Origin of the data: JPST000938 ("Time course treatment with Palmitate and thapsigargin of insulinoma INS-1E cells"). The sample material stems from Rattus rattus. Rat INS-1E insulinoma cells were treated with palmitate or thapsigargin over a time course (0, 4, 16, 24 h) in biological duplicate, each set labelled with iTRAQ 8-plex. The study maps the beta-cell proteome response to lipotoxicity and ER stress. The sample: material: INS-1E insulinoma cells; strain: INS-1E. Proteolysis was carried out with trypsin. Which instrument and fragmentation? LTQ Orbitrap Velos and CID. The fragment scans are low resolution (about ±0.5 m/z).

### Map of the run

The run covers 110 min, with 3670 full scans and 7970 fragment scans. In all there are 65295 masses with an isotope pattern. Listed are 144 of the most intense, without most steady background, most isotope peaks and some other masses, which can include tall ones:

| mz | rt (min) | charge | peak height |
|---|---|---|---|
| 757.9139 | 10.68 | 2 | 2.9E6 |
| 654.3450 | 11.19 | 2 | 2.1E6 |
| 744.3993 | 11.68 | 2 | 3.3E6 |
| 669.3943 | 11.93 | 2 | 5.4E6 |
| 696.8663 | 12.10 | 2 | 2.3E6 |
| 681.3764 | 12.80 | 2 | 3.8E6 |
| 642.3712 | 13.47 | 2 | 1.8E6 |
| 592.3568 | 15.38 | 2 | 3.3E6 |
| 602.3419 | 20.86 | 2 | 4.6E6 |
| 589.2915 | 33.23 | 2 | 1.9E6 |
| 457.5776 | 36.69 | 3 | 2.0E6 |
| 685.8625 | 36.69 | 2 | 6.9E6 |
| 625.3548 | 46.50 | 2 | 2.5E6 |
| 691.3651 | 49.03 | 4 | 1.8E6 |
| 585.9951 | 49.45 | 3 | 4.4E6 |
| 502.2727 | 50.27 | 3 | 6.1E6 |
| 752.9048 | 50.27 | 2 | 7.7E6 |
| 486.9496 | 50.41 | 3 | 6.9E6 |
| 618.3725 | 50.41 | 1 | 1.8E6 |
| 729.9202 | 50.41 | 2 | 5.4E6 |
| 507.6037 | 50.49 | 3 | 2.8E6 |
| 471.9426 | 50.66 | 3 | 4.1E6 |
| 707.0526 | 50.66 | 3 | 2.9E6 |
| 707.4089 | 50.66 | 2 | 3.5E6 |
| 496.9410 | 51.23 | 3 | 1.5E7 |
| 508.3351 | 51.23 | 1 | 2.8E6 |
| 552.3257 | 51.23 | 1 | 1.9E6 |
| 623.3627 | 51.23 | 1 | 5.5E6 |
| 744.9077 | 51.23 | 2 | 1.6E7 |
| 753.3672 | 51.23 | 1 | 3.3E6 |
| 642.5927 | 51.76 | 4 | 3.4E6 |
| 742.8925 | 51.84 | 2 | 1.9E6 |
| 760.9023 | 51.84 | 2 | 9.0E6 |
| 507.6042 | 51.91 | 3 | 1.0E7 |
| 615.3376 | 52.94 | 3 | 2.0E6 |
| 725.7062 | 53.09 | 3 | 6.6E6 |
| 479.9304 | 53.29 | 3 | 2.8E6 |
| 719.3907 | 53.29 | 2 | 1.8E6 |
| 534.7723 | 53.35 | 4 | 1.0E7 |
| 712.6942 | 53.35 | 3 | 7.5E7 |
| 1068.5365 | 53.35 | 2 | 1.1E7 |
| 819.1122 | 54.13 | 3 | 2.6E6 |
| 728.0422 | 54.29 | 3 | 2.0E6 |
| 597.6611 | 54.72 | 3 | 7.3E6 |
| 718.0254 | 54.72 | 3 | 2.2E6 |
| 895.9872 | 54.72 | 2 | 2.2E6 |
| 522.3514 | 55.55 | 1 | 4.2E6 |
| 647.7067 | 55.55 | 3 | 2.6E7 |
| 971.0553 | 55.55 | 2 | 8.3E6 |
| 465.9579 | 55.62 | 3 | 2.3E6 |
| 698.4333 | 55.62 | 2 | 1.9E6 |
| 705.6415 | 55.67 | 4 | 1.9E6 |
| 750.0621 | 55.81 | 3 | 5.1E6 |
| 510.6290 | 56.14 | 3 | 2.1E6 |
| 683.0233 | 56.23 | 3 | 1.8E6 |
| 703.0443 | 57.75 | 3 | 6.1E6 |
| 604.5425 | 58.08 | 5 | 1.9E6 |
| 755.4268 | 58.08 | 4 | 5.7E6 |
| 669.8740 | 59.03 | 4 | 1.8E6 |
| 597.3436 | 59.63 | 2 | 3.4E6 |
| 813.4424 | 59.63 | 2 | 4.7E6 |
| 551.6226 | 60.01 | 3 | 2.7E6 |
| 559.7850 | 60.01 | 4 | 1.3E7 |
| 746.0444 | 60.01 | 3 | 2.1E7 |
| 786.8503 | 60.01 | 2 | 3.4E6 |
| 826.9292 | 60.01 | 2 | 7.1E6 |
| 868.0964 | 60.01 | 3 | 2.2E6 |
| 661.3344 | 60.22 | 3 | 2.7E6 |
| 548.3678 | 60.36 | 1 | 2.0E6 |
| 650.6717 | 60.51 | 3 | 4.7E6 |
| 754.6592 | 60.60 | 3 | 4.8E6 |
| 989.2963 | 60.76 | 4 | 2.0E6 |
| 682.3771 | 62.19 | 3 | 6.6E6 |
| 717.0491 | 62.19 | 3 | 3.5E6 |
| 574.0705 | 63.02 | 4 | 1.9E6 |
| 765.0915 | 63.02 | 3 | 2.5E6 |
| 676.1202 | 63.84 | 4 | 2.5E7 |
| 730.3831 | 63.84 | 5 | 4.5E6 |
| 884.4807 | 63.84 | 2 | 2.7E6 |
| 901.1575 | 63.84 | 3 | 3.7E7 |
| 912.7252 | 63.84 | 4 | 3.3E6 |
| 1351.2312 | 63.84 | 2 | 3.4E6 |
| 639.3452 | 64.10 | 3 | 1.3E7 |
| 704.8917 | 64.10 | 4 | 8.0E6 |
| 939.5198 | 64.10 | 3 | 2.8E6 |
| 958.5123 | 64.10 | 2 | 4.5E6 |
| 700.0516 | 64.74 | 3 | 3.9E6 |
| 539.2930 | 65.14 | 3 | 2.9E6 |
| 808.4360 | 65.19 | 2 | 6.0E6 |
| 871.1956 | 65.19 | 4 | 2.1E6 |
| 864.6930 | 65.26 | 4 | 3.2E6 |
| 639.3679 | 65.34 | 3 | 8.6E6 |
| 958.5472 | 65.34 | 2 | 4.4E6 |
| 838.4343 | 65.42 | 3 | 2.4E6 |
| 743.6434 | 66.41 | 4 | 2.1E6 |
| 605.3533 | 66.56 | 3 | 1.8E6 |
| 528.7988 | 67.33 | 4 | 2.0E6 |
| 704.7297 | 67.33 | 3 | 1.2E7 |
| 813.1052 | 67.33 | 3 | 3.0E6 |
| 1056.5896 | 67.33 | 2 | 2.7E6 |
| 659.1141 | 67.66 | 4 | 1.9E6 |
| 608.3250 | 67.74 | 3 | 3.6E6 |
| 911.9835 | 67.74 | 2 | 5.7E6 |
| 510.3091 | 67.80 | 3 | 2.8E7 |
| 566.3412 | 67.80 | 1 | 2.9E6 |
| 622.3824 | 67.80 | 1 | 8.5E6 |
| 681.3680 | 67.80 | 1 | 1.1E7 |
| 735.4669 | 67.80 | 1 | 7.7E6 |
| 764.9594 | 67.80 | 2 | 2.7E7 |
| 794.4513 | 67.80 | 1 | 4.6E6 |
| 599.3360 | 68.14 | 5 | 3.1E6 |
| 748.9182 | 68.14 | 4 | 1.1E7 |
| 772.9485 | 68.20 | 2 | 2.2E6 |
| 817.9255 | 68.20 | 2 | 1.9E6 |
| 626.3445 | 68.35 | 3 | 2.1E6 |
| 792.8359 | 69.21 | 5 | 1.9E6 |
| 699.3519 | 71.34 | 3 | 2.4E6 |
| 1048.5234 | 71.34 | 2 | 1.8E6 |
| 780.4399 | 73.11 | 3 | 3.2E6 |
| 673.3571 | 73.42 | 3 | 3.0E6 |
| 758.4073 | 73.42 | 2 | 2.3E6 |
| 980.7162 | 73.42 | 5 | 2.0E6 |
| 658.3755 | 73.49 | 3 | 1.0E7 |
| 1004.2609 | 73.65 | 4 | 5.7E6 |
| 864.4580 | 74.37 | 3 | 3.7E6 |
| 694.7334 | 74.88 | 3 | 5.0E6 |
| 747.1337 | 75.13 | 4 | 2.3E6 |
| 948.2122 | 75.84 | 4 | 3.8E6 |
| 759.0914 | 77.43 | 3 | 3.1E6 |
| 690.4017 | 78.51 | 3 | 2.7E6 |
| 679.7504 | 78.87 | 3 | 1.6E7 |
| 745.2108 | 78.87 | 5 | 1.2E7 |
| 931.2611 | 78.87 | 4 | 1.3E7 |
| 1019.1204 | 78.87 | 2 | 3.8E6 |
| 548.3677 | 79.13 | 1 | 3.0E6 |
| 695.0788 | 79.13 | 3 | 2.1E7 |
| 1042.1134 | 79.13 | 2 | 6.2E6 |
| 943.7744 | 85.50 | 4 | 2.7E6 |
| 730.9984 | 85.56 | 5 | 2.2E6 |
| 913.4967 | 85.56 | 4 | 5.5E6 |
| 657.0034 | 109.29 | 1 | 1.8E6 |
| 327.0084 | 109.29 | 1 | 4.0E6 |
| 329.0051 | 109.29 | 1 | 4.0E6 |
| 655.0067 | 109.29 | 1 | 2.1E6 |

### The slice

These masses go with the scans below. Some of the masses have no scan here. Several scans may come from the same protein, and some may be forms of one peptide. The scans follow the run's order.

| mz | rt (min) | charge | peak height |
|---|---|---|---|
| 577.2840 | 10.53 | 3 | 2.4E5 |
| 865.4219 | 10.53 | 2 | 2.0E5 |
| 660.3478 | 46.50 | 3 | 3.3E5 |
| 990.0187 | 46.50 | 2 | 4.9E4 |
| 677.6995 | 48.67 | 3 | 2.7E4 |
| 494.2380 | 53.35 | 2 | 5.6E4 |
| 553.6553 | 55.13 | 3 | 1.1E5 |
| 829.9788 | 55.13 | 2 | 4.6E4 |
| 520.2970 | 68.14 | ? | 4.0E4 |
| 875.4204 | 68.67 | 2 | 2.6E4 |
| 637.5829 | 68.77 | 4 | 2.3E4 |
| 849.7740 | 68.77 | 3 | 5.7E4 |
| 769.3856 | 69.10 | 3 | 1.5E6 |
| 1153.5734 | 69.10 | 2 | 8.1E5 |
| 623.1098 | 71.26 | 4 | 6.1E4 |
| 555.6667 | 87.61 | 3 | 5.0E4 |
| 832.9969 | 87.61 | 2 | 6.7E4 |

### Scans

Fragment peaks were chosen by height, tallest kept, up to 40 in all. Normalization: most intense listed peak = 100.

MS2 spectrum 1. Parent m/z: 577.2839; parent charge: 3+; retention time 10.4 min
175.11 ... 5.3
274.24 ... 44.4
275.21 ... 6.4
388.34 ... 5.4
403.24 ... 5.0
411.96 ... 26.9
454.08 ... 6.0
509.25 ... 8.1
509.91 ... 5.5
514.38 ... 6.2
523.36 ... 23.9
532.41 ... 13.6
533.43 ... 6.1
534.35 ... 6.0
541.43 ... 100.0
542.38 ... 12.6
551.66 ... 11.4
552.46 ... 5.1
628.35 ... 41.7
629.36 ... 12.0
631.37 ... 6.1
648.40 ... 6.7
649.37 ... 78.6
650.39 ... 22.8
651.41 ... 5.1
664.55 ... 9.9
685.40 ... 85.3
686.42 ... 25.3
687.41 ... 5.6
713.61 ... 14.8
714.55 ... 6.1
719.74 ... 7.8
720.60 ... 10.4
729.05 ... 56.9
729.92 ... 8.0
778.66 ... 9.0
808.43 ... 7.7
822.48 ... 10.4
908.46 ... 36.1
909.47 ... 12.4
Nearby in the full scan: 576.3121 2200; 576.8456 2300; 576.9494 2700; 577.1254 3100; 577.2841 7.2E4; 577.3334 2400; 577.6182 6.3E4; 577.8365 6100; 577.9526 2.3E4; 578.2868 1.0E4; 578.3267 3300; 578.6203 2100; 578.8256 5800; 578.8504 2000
Annotation: 175.11 [y1], 274.24 [y2], 403.24 [y3], 628.35 [y5], 685.40 [y6], 822.48 [y7], 411.96 [y7²⁺], 541.43 [y10²⁺], 534.35 [b2], 649.37 [b3], 908.46 [b6], 523.36 [b7²⁺], 551.66 [b8²⁺], 664.55 [b10²⁺], 729.05 [b11²⁺], 778.66 [b12²⁺], 532.41 [y10-H2O²⁺], 631.37 [b3-H2O], 629.36 [y5+i], 650.39 [b3+i], 686.42 [y6+i], 909.47 [b6+i]
Putative IDs:
#1 [iTRAQ8plex]-TQDSGDHGPQEVR [0.99]
Source protein: Ladinin 1 (Lad1, G3V779, Rattus norvegicus)

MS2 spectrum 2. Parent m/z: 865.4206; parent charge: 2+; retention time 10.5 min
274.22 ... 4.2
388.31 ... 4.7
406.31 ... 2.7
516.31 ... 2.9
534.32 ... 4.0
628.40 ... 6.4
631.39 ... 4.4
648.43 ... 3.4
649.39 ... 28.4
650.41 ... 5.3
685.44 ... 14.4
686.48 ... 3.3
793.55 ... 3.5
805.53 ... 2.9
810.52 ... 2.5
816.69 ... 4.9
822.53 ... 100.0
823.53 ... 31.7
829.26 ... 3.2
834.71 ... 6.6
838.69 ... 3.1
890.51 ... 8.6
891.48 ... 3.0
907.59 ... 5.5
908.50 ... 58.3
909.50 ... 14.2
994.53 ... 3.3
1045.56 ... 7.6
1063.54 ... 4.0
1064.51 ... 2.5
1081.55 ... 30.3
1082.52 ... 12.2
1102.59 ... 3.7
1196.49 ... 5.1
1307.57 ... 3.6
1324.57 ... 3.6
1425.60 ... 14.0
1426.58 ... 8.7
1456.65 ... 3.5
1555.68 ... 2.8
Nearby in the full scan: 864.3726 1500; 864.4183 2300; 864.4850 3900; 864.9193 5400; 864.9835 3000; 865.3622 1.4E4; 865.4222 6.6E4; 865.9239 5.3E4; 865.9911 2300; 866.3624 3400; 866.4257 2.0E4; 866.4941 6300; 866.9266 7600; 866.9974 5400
Same neutral mass as scan 1, in a different charge state and at about the same time. Shared peaks include scan 1's b2, b3, b6, y2, y5, y6 and y7.
Annotation: 274.22 [y2], 628.40 [y5], 685.44 [y6], 822.53 [y7], 994.53 [y9], 1081.55 [y10], 1196.49 [y11], 1324.57 [y12], 406.31 [b1], 534.32 [b2], 649.39 [b3], 793.55 [b5], 908.50 [b6], 1045.56 [b7], 1102.59 [b8], 1456.65 [b11], 1555.68 [b12], 805.53 [y7-NH3], 1063.54 [y10-H2O], 1307.57 [y12-NH3], 516.31 [b2-H2O], 631.39 [b3-H2O], 890.51 [b6-H2O], 650.41 [b3+i], 686.48 [y6+i], 823.53 [y7+i], 909.50 [b6+i], 1082.52 [y10+i]
Putative IDs:
#1 [iTRAQ8plex]-TQDSGDHGPQEVR [0.99]
Source protein: Ladinin 1 (Lad1, G3V779, Rattus norvegicus)

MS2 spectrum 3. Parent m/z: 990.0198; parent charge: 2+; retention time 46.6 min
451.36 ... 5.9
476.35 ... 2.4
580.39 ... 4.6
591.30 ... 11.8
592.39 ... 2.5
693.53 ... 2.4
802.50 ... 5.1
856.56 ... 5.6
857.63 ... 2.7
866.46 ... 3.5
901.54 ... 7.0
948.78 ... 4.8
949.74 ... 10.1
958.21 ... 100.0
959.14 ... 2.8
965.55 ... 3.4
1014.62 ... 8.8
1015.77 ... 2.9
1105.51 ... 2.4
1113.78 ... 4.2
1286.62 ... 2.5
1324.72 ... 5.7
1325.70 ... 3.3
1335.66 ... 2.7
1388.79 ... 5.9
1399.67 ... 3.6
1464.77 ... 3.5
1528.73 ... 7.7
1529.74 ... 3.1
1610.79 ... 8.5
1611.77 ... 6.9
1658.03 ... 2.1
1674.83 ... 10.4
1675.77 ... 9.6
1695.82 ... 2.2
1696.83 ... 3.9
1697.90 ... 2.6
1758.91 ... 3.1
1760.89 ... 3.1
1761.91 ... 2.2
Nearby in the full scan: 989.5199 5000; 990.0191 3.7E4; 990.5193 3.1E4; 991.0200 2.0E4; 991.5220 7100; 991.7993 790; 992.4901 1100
Annotation: 451.36 [y1], 580.39 [y2], 693.53 [y3], 856.56 [y4], 1014.62 [y6], 1113.78 [y7], 1388.79 [y9], 476.35 [b2], 591.30 [b3], 866.46 [b5], 965.55 [b6], 1286.62 [b9], 1399.67 [b10], 1528.73 [b11], 1105.51 [b8-H2O], 592.39 [b3+i], 857.63 [y4+i], 1015.77 [y6+i], 1529.74 [b11+i]
Putative IDs:
#1 [iTRAQ8plex]-GNDM[Oxidation]QVGTYIEK[iTRAQ8plex] [0.99]
Source protein: NADH-ubiquinone oxidoreductase 75 kDa subunit, mitochondrial (Ndufs1, Q66HF1, Rattus norvegicus)

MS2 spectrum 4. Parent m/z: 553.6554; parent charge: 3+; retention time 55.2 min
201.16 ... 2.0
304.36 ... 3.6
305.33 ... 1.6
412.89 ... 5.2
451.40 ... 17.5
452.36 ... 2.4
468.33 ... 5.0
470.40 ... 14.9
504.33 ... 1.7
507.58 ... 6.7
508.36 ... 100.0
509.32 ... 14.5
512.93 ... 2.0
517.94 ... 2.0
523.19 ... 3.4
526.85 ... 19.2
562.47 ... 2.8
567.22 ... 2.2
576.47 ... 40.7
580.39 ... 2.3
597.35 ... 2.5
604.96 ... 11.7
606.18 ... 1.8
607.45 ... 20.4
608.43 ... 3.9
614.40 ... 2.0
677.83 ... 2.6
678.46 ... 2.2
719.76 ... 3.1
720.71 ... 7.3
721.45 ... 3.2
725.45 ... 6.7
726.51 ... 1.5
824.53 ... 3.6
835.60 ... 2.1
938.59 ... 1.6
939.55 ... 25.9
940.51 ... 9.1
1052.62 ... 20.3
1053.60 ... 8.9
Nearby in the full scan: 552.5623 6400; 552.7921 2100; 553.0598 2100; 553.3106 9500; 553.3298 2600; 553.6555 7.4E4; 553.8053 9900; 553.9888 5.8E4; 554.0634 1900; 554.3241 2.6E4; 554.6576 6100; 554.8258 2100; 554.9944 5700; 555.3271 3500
Annotation: 451.40 [y1], 508.36 [y2], 607.45 [y3], 304.36 [y3²⁺], 835.60 [y5], 468.33 [b1], 597.35 [b2], 725.45 [b3], 824.53 [b4], 412.89 [b4²⁺], 939.55 [b5], 470.40 [b5²⁺], 1052.62 [b6], 526.85 [b6²⁺], 576.47 [b7²⁺], 604.96 [b8²⁺], 452.36 [y1+i], 509.32 [y2+i], 608.43 [y3+i], 726.51 [b3+i], 940.51 [b5+i], 1053.60 [b6+i]
Putative IDs:
#1 [iTRAQ8plex]-YEQVDLVGK[iTRAQ8plex] [0.99]
Source protein: RNA helicase (Ddx50, D3ZG48, Rattus norvegicus)

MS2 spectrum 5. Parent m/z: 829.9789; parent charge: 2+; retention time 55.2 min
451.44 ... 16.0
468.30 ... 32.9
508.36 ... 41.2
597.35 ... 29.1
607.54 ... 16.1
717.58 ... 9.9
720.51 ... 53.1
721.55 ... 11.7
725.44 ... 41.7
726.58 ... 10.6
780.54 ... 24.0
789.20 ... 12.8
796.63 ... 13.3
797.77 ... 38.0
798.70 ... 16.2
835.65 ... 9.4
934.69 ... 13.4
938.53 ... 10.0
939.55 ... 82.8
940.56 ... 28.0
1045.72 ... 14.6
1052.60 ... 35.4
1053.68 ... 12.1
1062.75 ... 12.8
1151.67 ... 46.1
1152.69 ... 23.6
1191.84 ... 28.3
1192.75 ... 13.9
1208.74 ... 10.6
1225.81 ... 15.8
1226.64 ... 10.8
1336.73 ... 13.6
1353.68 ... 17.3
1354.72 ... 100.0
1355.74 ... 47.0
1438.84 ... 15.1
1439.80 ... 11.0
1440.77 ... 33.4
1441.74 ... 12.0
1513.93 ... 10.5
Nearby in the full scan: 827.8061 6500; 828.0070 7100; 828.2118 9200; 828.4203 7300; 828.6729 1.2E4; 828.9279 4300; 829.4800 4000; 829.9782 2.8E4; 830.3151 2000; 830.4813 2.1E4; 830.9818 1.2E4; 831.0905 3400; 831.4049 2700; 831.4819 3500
The same neutral mass as scan 4, at another charge and at about the same time. Recurring here: that scan's b2, b3, b5, b6, y1, y2, y3 and y5.
Annotation: 451.44 [y1], 508.36 [y2], 607.54 [y3], 720.51 [y4], 835.65 [y5], 934.69 [y6], 1062.75 [y7], 1191.84 [y8], 468.30 [b1], 597.35 [b2], 725.44 [b3], 939.55 [b5], 1052.60 [b6], 1151.67 [b7], 1208.74 [b8], 1045.72 [y7-NH3], 721.55 [y4+i], 726.58 [b3+i], 940.56 [b5+i], 1053.68 [b6+i], 1152.69 [b7+i], 1192.75 [y8+i]
Putative IDs:
#1 [iTRAQ8plex]-YEQVDLVGK[iTRAQ8plex] [0.99]
Source protein: RNA helicase (Ddx50, D3ZG48, Rattus norvegicus)

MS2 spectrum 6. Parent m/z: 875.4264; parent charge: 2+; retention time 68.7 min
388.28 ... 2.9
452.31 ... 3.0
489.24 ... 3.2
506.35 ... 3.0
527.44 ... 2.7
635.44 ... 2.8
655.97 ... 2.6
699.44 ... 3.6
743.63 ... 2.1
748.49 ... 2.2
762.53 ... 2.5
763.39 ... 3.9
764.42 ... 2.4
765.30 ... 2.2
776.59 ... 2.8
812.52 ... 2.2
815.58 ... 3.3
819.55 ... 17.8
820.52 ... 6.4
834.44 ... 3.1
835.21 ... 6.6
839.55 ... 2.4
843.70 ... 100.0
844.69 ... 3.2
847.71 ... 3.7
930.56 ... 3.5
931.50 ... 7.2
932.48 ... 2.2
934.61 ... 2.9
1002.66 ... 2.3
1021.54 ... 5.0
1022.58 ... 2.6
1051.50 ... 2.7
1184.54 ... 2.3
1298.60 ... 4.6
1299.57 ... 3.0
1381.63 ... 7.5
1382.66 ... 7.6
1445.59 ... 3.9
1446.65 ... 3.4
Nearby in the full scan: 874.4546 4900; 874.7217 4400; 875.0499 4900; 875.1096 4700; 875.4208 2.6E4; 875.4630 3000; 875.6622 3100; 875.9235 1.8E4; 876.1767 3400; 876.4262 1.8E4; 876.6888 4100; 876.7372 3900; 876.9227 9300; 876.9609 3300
Annotation: 506.35 [y3], 635.44 [y4], 748.49 [y5], 819.55 [y6], 934.61 [y7], 1021.54 [y8], 1184.54 [y9], 1298.60 [y10], 452.31 [b1], 931.50 [b5], 1002.66 [b6], 489.24 [y3-NH3], 1445.59 [b9-NH3], 820.52 [y6+i], 932.48 [b5+i], 1022.58 [y8+i], 1299.57 [y10+i], 1446.65 [b9-NH3+i]
Putative IDs:
#1 [iTRAQ8plex]-M[Oxidation]NYSDAIEW[Dioxidation]LR [0.85]
Source protein: Asparagine--tRNA ligase, cytoplasmic (Nars1, F1LPV0, Rattus norvegicus)

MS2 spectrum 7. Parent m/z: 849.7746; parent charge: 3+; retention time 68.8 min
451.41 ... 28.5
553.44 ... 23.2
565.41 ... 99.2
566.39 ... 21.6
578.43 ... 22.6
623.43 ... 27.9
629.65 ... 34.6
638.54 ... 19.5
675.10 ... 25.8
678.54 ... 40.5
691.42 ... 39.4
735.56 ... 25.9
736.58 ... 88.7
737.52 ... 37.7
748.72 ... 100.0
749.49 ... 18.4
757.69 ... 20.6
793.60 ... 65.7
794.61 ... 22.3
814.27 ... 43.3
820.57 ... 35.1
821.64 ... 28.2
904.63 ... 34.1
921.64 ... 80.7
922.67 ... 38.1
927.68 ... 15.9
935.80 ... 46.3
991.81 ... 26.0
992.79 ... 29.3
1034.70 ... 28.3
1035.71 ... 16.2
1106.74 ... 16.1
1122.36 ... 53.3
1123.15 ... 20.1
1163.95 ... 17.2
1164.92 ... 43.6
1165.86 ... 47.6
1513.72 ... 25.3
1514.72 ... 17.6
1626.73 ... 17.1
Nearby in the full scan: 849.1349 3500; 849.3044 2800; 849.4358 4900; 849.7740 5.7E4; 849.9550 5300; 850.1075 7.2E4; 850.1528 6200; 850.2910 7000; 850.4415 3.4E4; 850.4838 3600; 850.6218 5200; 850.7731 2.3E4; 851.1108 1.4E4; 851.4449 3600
Annotation: 451.41 [y1], 565.41 [y2], 678.54 [y3], 793.60 [y4], 921.64 [y5], 1034.70 [y6], 578.43 [b2], 691.42 [b3], 820.57 [b4], 553.44 [b7²⁺], 1513.72 [b10], 757.69 [b10²⁺], 814.27 [b11²⁺], 935.80 [b13²⁺], 904.63 [y5-NH3], 675.10 [b9-H2O²⁺], 748.72 [b10-H2O²⁺], 566.39 [y2+i], 794.61 [y4+i], 922.67 [y5+i], 1035.71 [y6+i], 1514.72 [b10+i]
Putative IDs:
#1 [iTRAQ8plex]-C[Carbamidomethyl]ILEGNNC[Carbamidomethyl]TFIQDINK[iTRAQ8plex] [0.99]
Source protein: Mitochondrial poly(A) polymerase (Mtpap, D3ZPN5, Rattus norvegicus)

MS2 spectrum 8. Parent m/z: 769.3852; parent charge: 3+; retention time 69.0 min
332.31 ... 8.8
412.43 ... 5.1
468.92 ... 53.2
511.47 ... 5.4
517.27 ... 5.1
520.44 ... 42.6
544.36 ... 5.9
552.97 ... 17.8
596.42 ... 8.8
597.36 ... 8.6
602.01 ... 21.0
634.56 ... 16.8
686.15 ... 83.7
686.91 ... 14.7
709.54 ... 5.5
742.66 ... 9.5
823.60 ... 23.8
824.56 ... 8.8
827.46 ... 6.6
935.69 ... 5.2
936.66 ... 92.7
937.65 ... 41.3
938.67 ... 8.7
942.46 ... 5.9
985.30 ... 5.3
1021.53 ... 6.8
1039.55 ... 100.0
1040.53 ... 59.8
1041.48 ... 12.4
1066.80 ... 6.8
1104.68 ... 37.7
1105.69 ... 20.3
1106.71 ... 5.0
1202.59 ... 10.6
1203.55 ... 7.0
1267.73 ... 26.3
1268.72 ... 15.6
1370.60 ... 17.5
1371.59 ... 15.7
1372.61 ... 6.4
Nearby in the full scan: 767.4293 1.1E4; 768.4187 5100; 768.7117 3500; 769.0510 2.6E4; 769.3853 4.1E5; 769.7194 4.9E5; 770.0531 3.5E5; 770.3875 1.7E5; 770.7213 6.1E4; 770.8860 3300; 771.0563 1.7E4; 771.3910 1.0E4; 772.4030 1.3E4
Annotation: 597.36 [y4], 827.46 [y6], 942.46 [y7], 1039.55 [y8], 520.44 [y8²⁺], 1202.59 [y9], 602.01 [y9²⁺], 1370.60 [y11], 686.15 [y11²⁺], 742.66 [y12²⁺], 596.42 [b2], 709.54 [b3], 823.60 [b4], 412.43 [b4²⁺], 936.66 [b5], 468.92 [b5²⁺], 1104.68 [b7], 552.97 [b7²⁺], 1267.73 [b8], 634.56 [b8²⁺], 935.69 [b13²⁺], 985.30 [b14²⁺], 1066.80 [b15²⁺], 1021.53 [y8-H2O], 511.47 [y8-H2O²⁺], 824.56 [b4+i], 937.65 [b5+i], 1040.53 [y8+i], 1105.69 [b7+i], 1203.55 [y9+i], 1268.72 [b8+i], 1371.59 [y11+i]
Putative IDs:
#1 [iTRAQ8plex]-YQLNLPAYPDTEC[Carbamidomethyl]VYR [0.99]
Source protein: NAD(P)H-hydrate epimerase (Naxe, B0BNM1, Rattus norvegicus)

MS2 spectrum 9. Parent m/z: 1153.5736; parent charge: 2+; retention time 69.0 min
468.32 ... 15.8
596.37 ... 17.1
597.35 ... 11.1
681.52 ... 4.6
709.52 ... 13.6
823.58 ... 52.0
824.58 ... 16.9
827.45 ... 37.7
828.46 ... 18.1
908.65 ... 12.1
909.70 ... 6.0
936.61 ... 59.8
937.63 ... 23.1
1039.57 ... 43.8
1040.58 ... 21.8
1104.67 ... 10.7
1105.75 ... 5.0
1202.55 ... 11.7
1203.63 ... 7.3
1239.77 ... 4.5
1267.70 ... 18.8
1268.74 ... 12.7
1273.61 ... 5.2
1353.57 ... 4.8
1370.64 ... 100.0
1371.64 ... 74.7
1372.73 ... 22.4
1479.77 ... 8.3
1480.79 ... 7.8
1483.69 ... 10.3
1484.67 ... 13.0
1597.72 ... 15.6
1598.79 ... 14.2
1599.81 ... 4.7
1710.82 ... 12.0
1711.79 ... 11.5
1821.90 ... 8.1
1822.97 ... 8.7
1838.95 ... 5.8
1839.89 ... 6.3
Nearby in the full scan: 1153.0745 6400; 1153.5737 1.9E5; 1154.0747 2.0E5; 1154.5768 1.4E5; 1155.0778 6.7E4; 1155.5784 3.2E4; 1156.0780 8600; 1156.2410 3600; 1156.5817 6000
Same neutral mass as scan 8, at another charge and at about the same time. The peaks in common include scan 8's b5, b7, b8, y4, y6, y8, y9 and y11.
Annotation: 597.35 [y4], 827.45 [y6], 1039.57 [y8], 1202.55 [y9], 1273.61 [y10], 1370.64 [y11], 1483.69 [y12], 1597.72 [y13], 1710.82 [y14], 1838.95 [y15], 468.32 [b1], 596.37 [b2], 709.52 [b3], 823.58 [b4], 936.61 [b5], 1104.67 [b7], 1267.70 [b8], 1479.77 [b10], 1353.57 [y11-NH3], 1821.90 [y15-NH3], 681.52 [a3], 908.65 [a5], 1239.77 [a8], 824.58 [b4+i], 828.46 [y6+i], 937.63 [b5+i], 1040.58 [y8+i], 1105.75 [b7+i], 1203.63 [y9+i], 1268.74 [b8+i], 1371.64 [y11+i], 1480.79 [b10+i], 1598.79 [y13+i], 1711.79 [y14+i], 1822.97 [y15-NH3+i], 1839.89 [y15+i]
Putative IDs:
#1 [iTRAQ8plex]-YQLNLPAYPDTEC[Carbamidomethyl]VYR [0.99]
Source protein: NAD(P)H-hydrate epimerase (Naxe, B0BNM1, Rattus norvegicus)

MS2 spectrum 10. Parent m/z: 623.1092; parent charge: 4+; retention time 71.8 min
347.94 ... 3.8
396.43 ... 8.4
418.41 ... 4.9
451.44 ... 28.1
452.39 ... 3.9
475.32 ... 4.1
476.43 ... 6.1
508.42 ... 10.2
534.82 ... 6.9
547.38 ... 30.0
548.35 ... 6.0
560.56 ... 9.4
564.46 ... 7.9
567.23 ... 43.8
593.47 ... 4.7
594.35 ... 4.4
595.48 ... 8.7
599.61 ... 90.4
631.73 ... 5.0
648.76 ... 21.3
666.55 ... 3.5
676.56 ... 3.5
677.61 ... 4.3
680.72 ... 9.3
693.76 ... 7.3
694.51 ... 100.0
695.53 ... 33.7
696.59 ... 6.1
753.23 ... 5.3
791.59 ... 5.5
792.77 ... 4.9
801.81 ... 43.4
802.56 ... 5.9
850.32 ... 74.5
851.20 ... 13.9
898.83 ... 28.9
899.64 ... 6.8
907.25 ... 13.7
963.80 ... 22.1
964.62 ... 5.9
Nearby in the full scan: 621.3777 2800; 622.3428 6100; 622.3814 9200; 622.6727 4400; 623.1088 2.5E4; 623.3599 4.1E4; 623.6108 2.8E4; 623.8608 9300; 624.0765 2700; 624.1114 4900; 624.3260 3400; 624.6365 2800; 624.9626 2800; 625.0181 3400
Annotation: 451.44 [y1], 564.46 [y2], 677.61 [y3], 631.73 [y8²⁺], 753.23 [y10²⁺], 801.81 [y11²⁺], 850.32 [y12²⁺], 898.83 [y13²⁺], 599.61 [y13³⁺], 648.76 [y14³⁺], 418.41 [b1], 547.38 [b2], 694.51 [b3], 791.59 [b4], 396.43 [b4²⁺], 907.25 [b13²⁺], 963.80 [b14²⁺], 676.56 [b3-H2O], 666.55 [a3], 567.23 [y12³⁺ or y7²⁺], 452.39 [y1+i], 548.35 [b2+i], 695.53 [b3+i]
Putative IDs:
#1 [iTRAQ8plex]-IEFPPPNEEARLDILK[iTRAQ8plex] [0.99]
Source protein: 26S proteasome regulatory subunit 8 (Psmc5, P62198, Rattus norvegicus)

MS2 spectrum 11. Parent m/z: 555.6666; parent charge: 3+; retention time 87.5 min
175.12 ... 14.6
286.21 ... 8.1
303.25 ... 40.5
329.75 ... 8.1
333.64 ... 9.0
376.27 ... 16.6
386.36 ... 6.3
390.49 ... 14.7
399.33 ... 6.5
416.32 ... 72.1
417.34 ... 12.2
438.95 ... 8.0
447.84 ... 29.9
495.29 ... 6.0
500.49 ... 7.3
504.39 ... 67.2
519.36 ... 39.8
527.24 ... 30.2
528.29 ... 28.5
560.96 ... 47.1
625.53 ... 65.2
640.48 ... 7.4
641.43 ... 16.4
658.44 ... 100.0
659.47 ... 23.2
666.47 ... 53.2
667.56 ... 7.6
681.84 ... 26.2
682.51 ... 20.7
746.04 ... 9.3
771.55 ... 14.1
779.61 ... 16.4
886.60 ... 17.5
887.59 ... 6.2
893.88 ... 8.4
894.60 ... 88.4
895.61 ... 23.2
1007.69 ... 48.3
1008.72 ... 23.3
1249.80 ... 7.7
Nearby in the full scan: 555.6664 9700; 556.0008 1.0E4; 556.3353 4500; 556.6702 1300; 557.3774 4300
Annotation: 175.12 [y1], 303.25 [y2], 416.32 [y3], 658.44 [y5], 329.75 [y5²⁺], 771.55 [y6], 386.36 [y6²⁺], 886.60 [y7], 500.49 [y8²⁺], 519.36 [b2], 666.47 [b3], 779.61 [b4], 390.49 [b4²⁺], 894.60 [b5], 447.84 [b5²⁺], 1007.69 [b6], 504.39 [b6²⁺], 560.96 [b7²⁺], 1249.80 [b8], 625.53 [b8²⁺], 681.84 [b9²⁺], 746.04 [b10²⁺], 286.21 [y2-NH3], 399.33 [y3-NH3], 640.48 [y5-H2O], 641.43 [y5-NH3], 438.95 [b5-H2O²⁺], 495.29 [b6-H2O²⁺], 417.34 [y3+i], 659.47 [y5+i], 667.56 [b3+i], 887.59 [y7+i], 895.61 [b5+i], 1008.72 [b6+i]
Putative IDs:
#1 [iTRAQ8plex]-TIFLDLIELQR [0.99]
Source protein: Peroxisomal acyl-coenzyme A oxidase 3 (Acox3, Q63448, Rattus norvegicus)

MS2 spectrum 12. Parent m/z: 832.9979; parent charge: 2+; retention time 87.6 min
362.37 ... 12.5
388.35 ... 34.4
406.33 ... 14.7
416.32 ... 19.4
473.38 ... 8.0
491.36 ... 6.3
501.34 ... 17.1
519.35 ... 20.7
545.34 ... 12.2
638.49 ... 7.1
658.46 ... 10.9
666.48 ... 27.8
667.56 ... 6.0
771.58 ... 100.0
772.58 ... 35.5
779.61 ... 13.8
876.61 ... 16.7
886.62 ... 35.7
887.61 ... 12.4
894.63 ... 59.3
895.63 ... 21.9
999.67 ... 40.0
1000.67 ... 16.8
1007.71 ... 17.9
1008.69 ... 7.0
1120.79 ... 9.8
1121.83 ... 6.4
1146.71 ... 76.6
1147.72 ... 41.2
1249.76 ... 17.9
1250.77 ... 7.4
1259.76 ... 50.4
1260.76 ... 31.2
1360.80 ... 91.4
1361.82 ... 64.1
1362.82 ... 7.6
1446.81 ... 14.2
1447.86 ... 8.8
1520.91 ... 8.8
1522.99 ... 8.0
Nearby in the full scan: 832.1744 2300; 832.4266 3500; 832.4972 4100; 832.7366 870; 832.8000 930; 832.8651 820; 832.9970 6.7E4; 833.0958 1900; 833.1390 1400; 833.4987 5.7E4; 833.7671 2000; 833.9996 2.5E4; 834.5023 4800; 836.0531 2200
Same neutral mass as scan 11, at another charge and at about the same time. Shared peaks include scan 11's b4, b5, b6, b8, y3, y5, y6 and y7.
Annotation: 416.32 [y3], 545.34 [y4], 658.46 [y5], 771.58 [y6], 886.62 [y7], 999.67 [y8], 1146.71 [y9], 1259.76 [y10], 406.33 [b1], 519.35 [b2], 666.48 [b3], 779.61 [b4], 894.63 [b5], 1007.71 [b6], 1120.79 [b7], 1249.76 [b8], 501.34 [b2-H2O], 876.61 [b5-H2O], 638.49 [a3], 667.56 [b3+i], 772.58 [y6+i], 887.61 [y7+i], 895.63 [b5+i], 1000.67 [y8+i], 1008.69 [b6+i], 1121.83 [b7+i], 1147.72 [y9+i], 1250.77 [b8+i], 1260.76 [y10+i]
Putative IDs:
#1 [iTRAQ8plex]-TIFLDLIELQR [0.99]
Source protein: Peroxisomal acyl-coenzyme A oxidase 3 (Acox3, Q63448, Rattus norvegicus)

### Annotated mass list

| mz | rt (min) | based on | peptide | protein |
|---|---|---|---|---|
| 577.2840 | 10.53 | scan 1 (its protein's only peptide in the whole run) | [iTRAQ8plex]-TQDSGDHGPQEVR | Lad1 (rests on one peptide) |
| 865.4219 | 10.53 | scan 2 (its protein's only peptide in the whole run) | [iTRAQ8plex]-TQDSGDHGPQEVR | Lad1 (rests on one peptide) |
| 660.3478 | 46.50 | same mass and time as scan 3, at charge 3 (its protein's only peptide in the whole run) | [iTRAQ8plex]-GNDM[Oxidation]QVGTYIEK[iTRAQ8plex] | Ndufs1 (rests on one peptide) |
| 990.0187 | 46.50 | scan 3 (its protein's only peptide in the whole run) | [iTRAQ8plex]-GNDM[Oxidation]QVGTYIEK[iTRAQ8plex] | Ndufs1 (rests on one peptide) |
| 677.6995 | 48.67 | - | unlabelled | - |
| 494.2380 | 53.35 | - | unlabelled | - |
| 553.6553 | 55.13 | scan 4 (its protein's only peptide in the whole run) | [iTRAQ8plex]-YEQVDLVGK[iTRAQ8plex] | Ddx50 (rests on one peptide) |
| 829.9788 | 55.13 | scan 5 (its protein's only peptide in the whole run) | [iTRAQ8plex]-YEQVDLVGK[iTRAQ8plex] | Ddx50 (rests on one peptide) |
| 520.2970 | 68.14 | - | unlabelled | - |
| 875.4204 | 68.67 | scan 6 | [iTRAQ8plex]-M[Oxidation]NYSDAIEW[Dioxidation]LR | Nars1 |
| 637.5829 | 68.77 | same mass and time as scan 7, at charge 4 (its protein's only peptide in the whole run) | [iTRAQ8plex]-C[Carbamidomethyl]ILEGNNC[Carbamidomethyl]TFIQDINK[iTRAQ8plex] | Mtpap (rests on one peptide) |
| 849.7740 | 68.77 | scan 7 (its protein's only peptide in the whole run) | [iTRAQ8plex]-C[Carbamidomethyl]ILEGNNC[Carbamidomethyl]TFIQDINK[iTRAQ8plex] | Mtpap (rests on one peptide) |
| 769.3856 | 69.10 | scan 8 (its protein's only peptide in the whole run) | [iTRAQ8plex]-YQLNLPAYPDTEC[Carbamidomethyl]VYR | Naxe (rests on one peptide) |
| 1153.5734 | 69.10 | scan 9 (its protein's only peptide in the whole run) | [iTRAQ8plex]-YQLNLPAYPDTEC[Carbamidomethyl]VYR | Naxe (rests on one peptide) |
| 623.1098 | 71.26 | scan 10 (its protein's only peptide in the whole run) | [iTRAQ8plex]-IEFPPPNEEARLDILK[iTRAQ8plex] | Psmc5 (rests on one peptide) |
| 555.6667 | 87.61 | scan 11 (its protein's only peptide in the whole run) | [iTRAQ8plex]-TIFLDLIELQR | Acox3 (rests on one peptide) |
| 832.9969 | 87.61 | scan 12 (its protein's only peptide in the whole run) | [iTRAQ8plex]-TIFLDLIELQR | Acox3 (rests on one peptide) |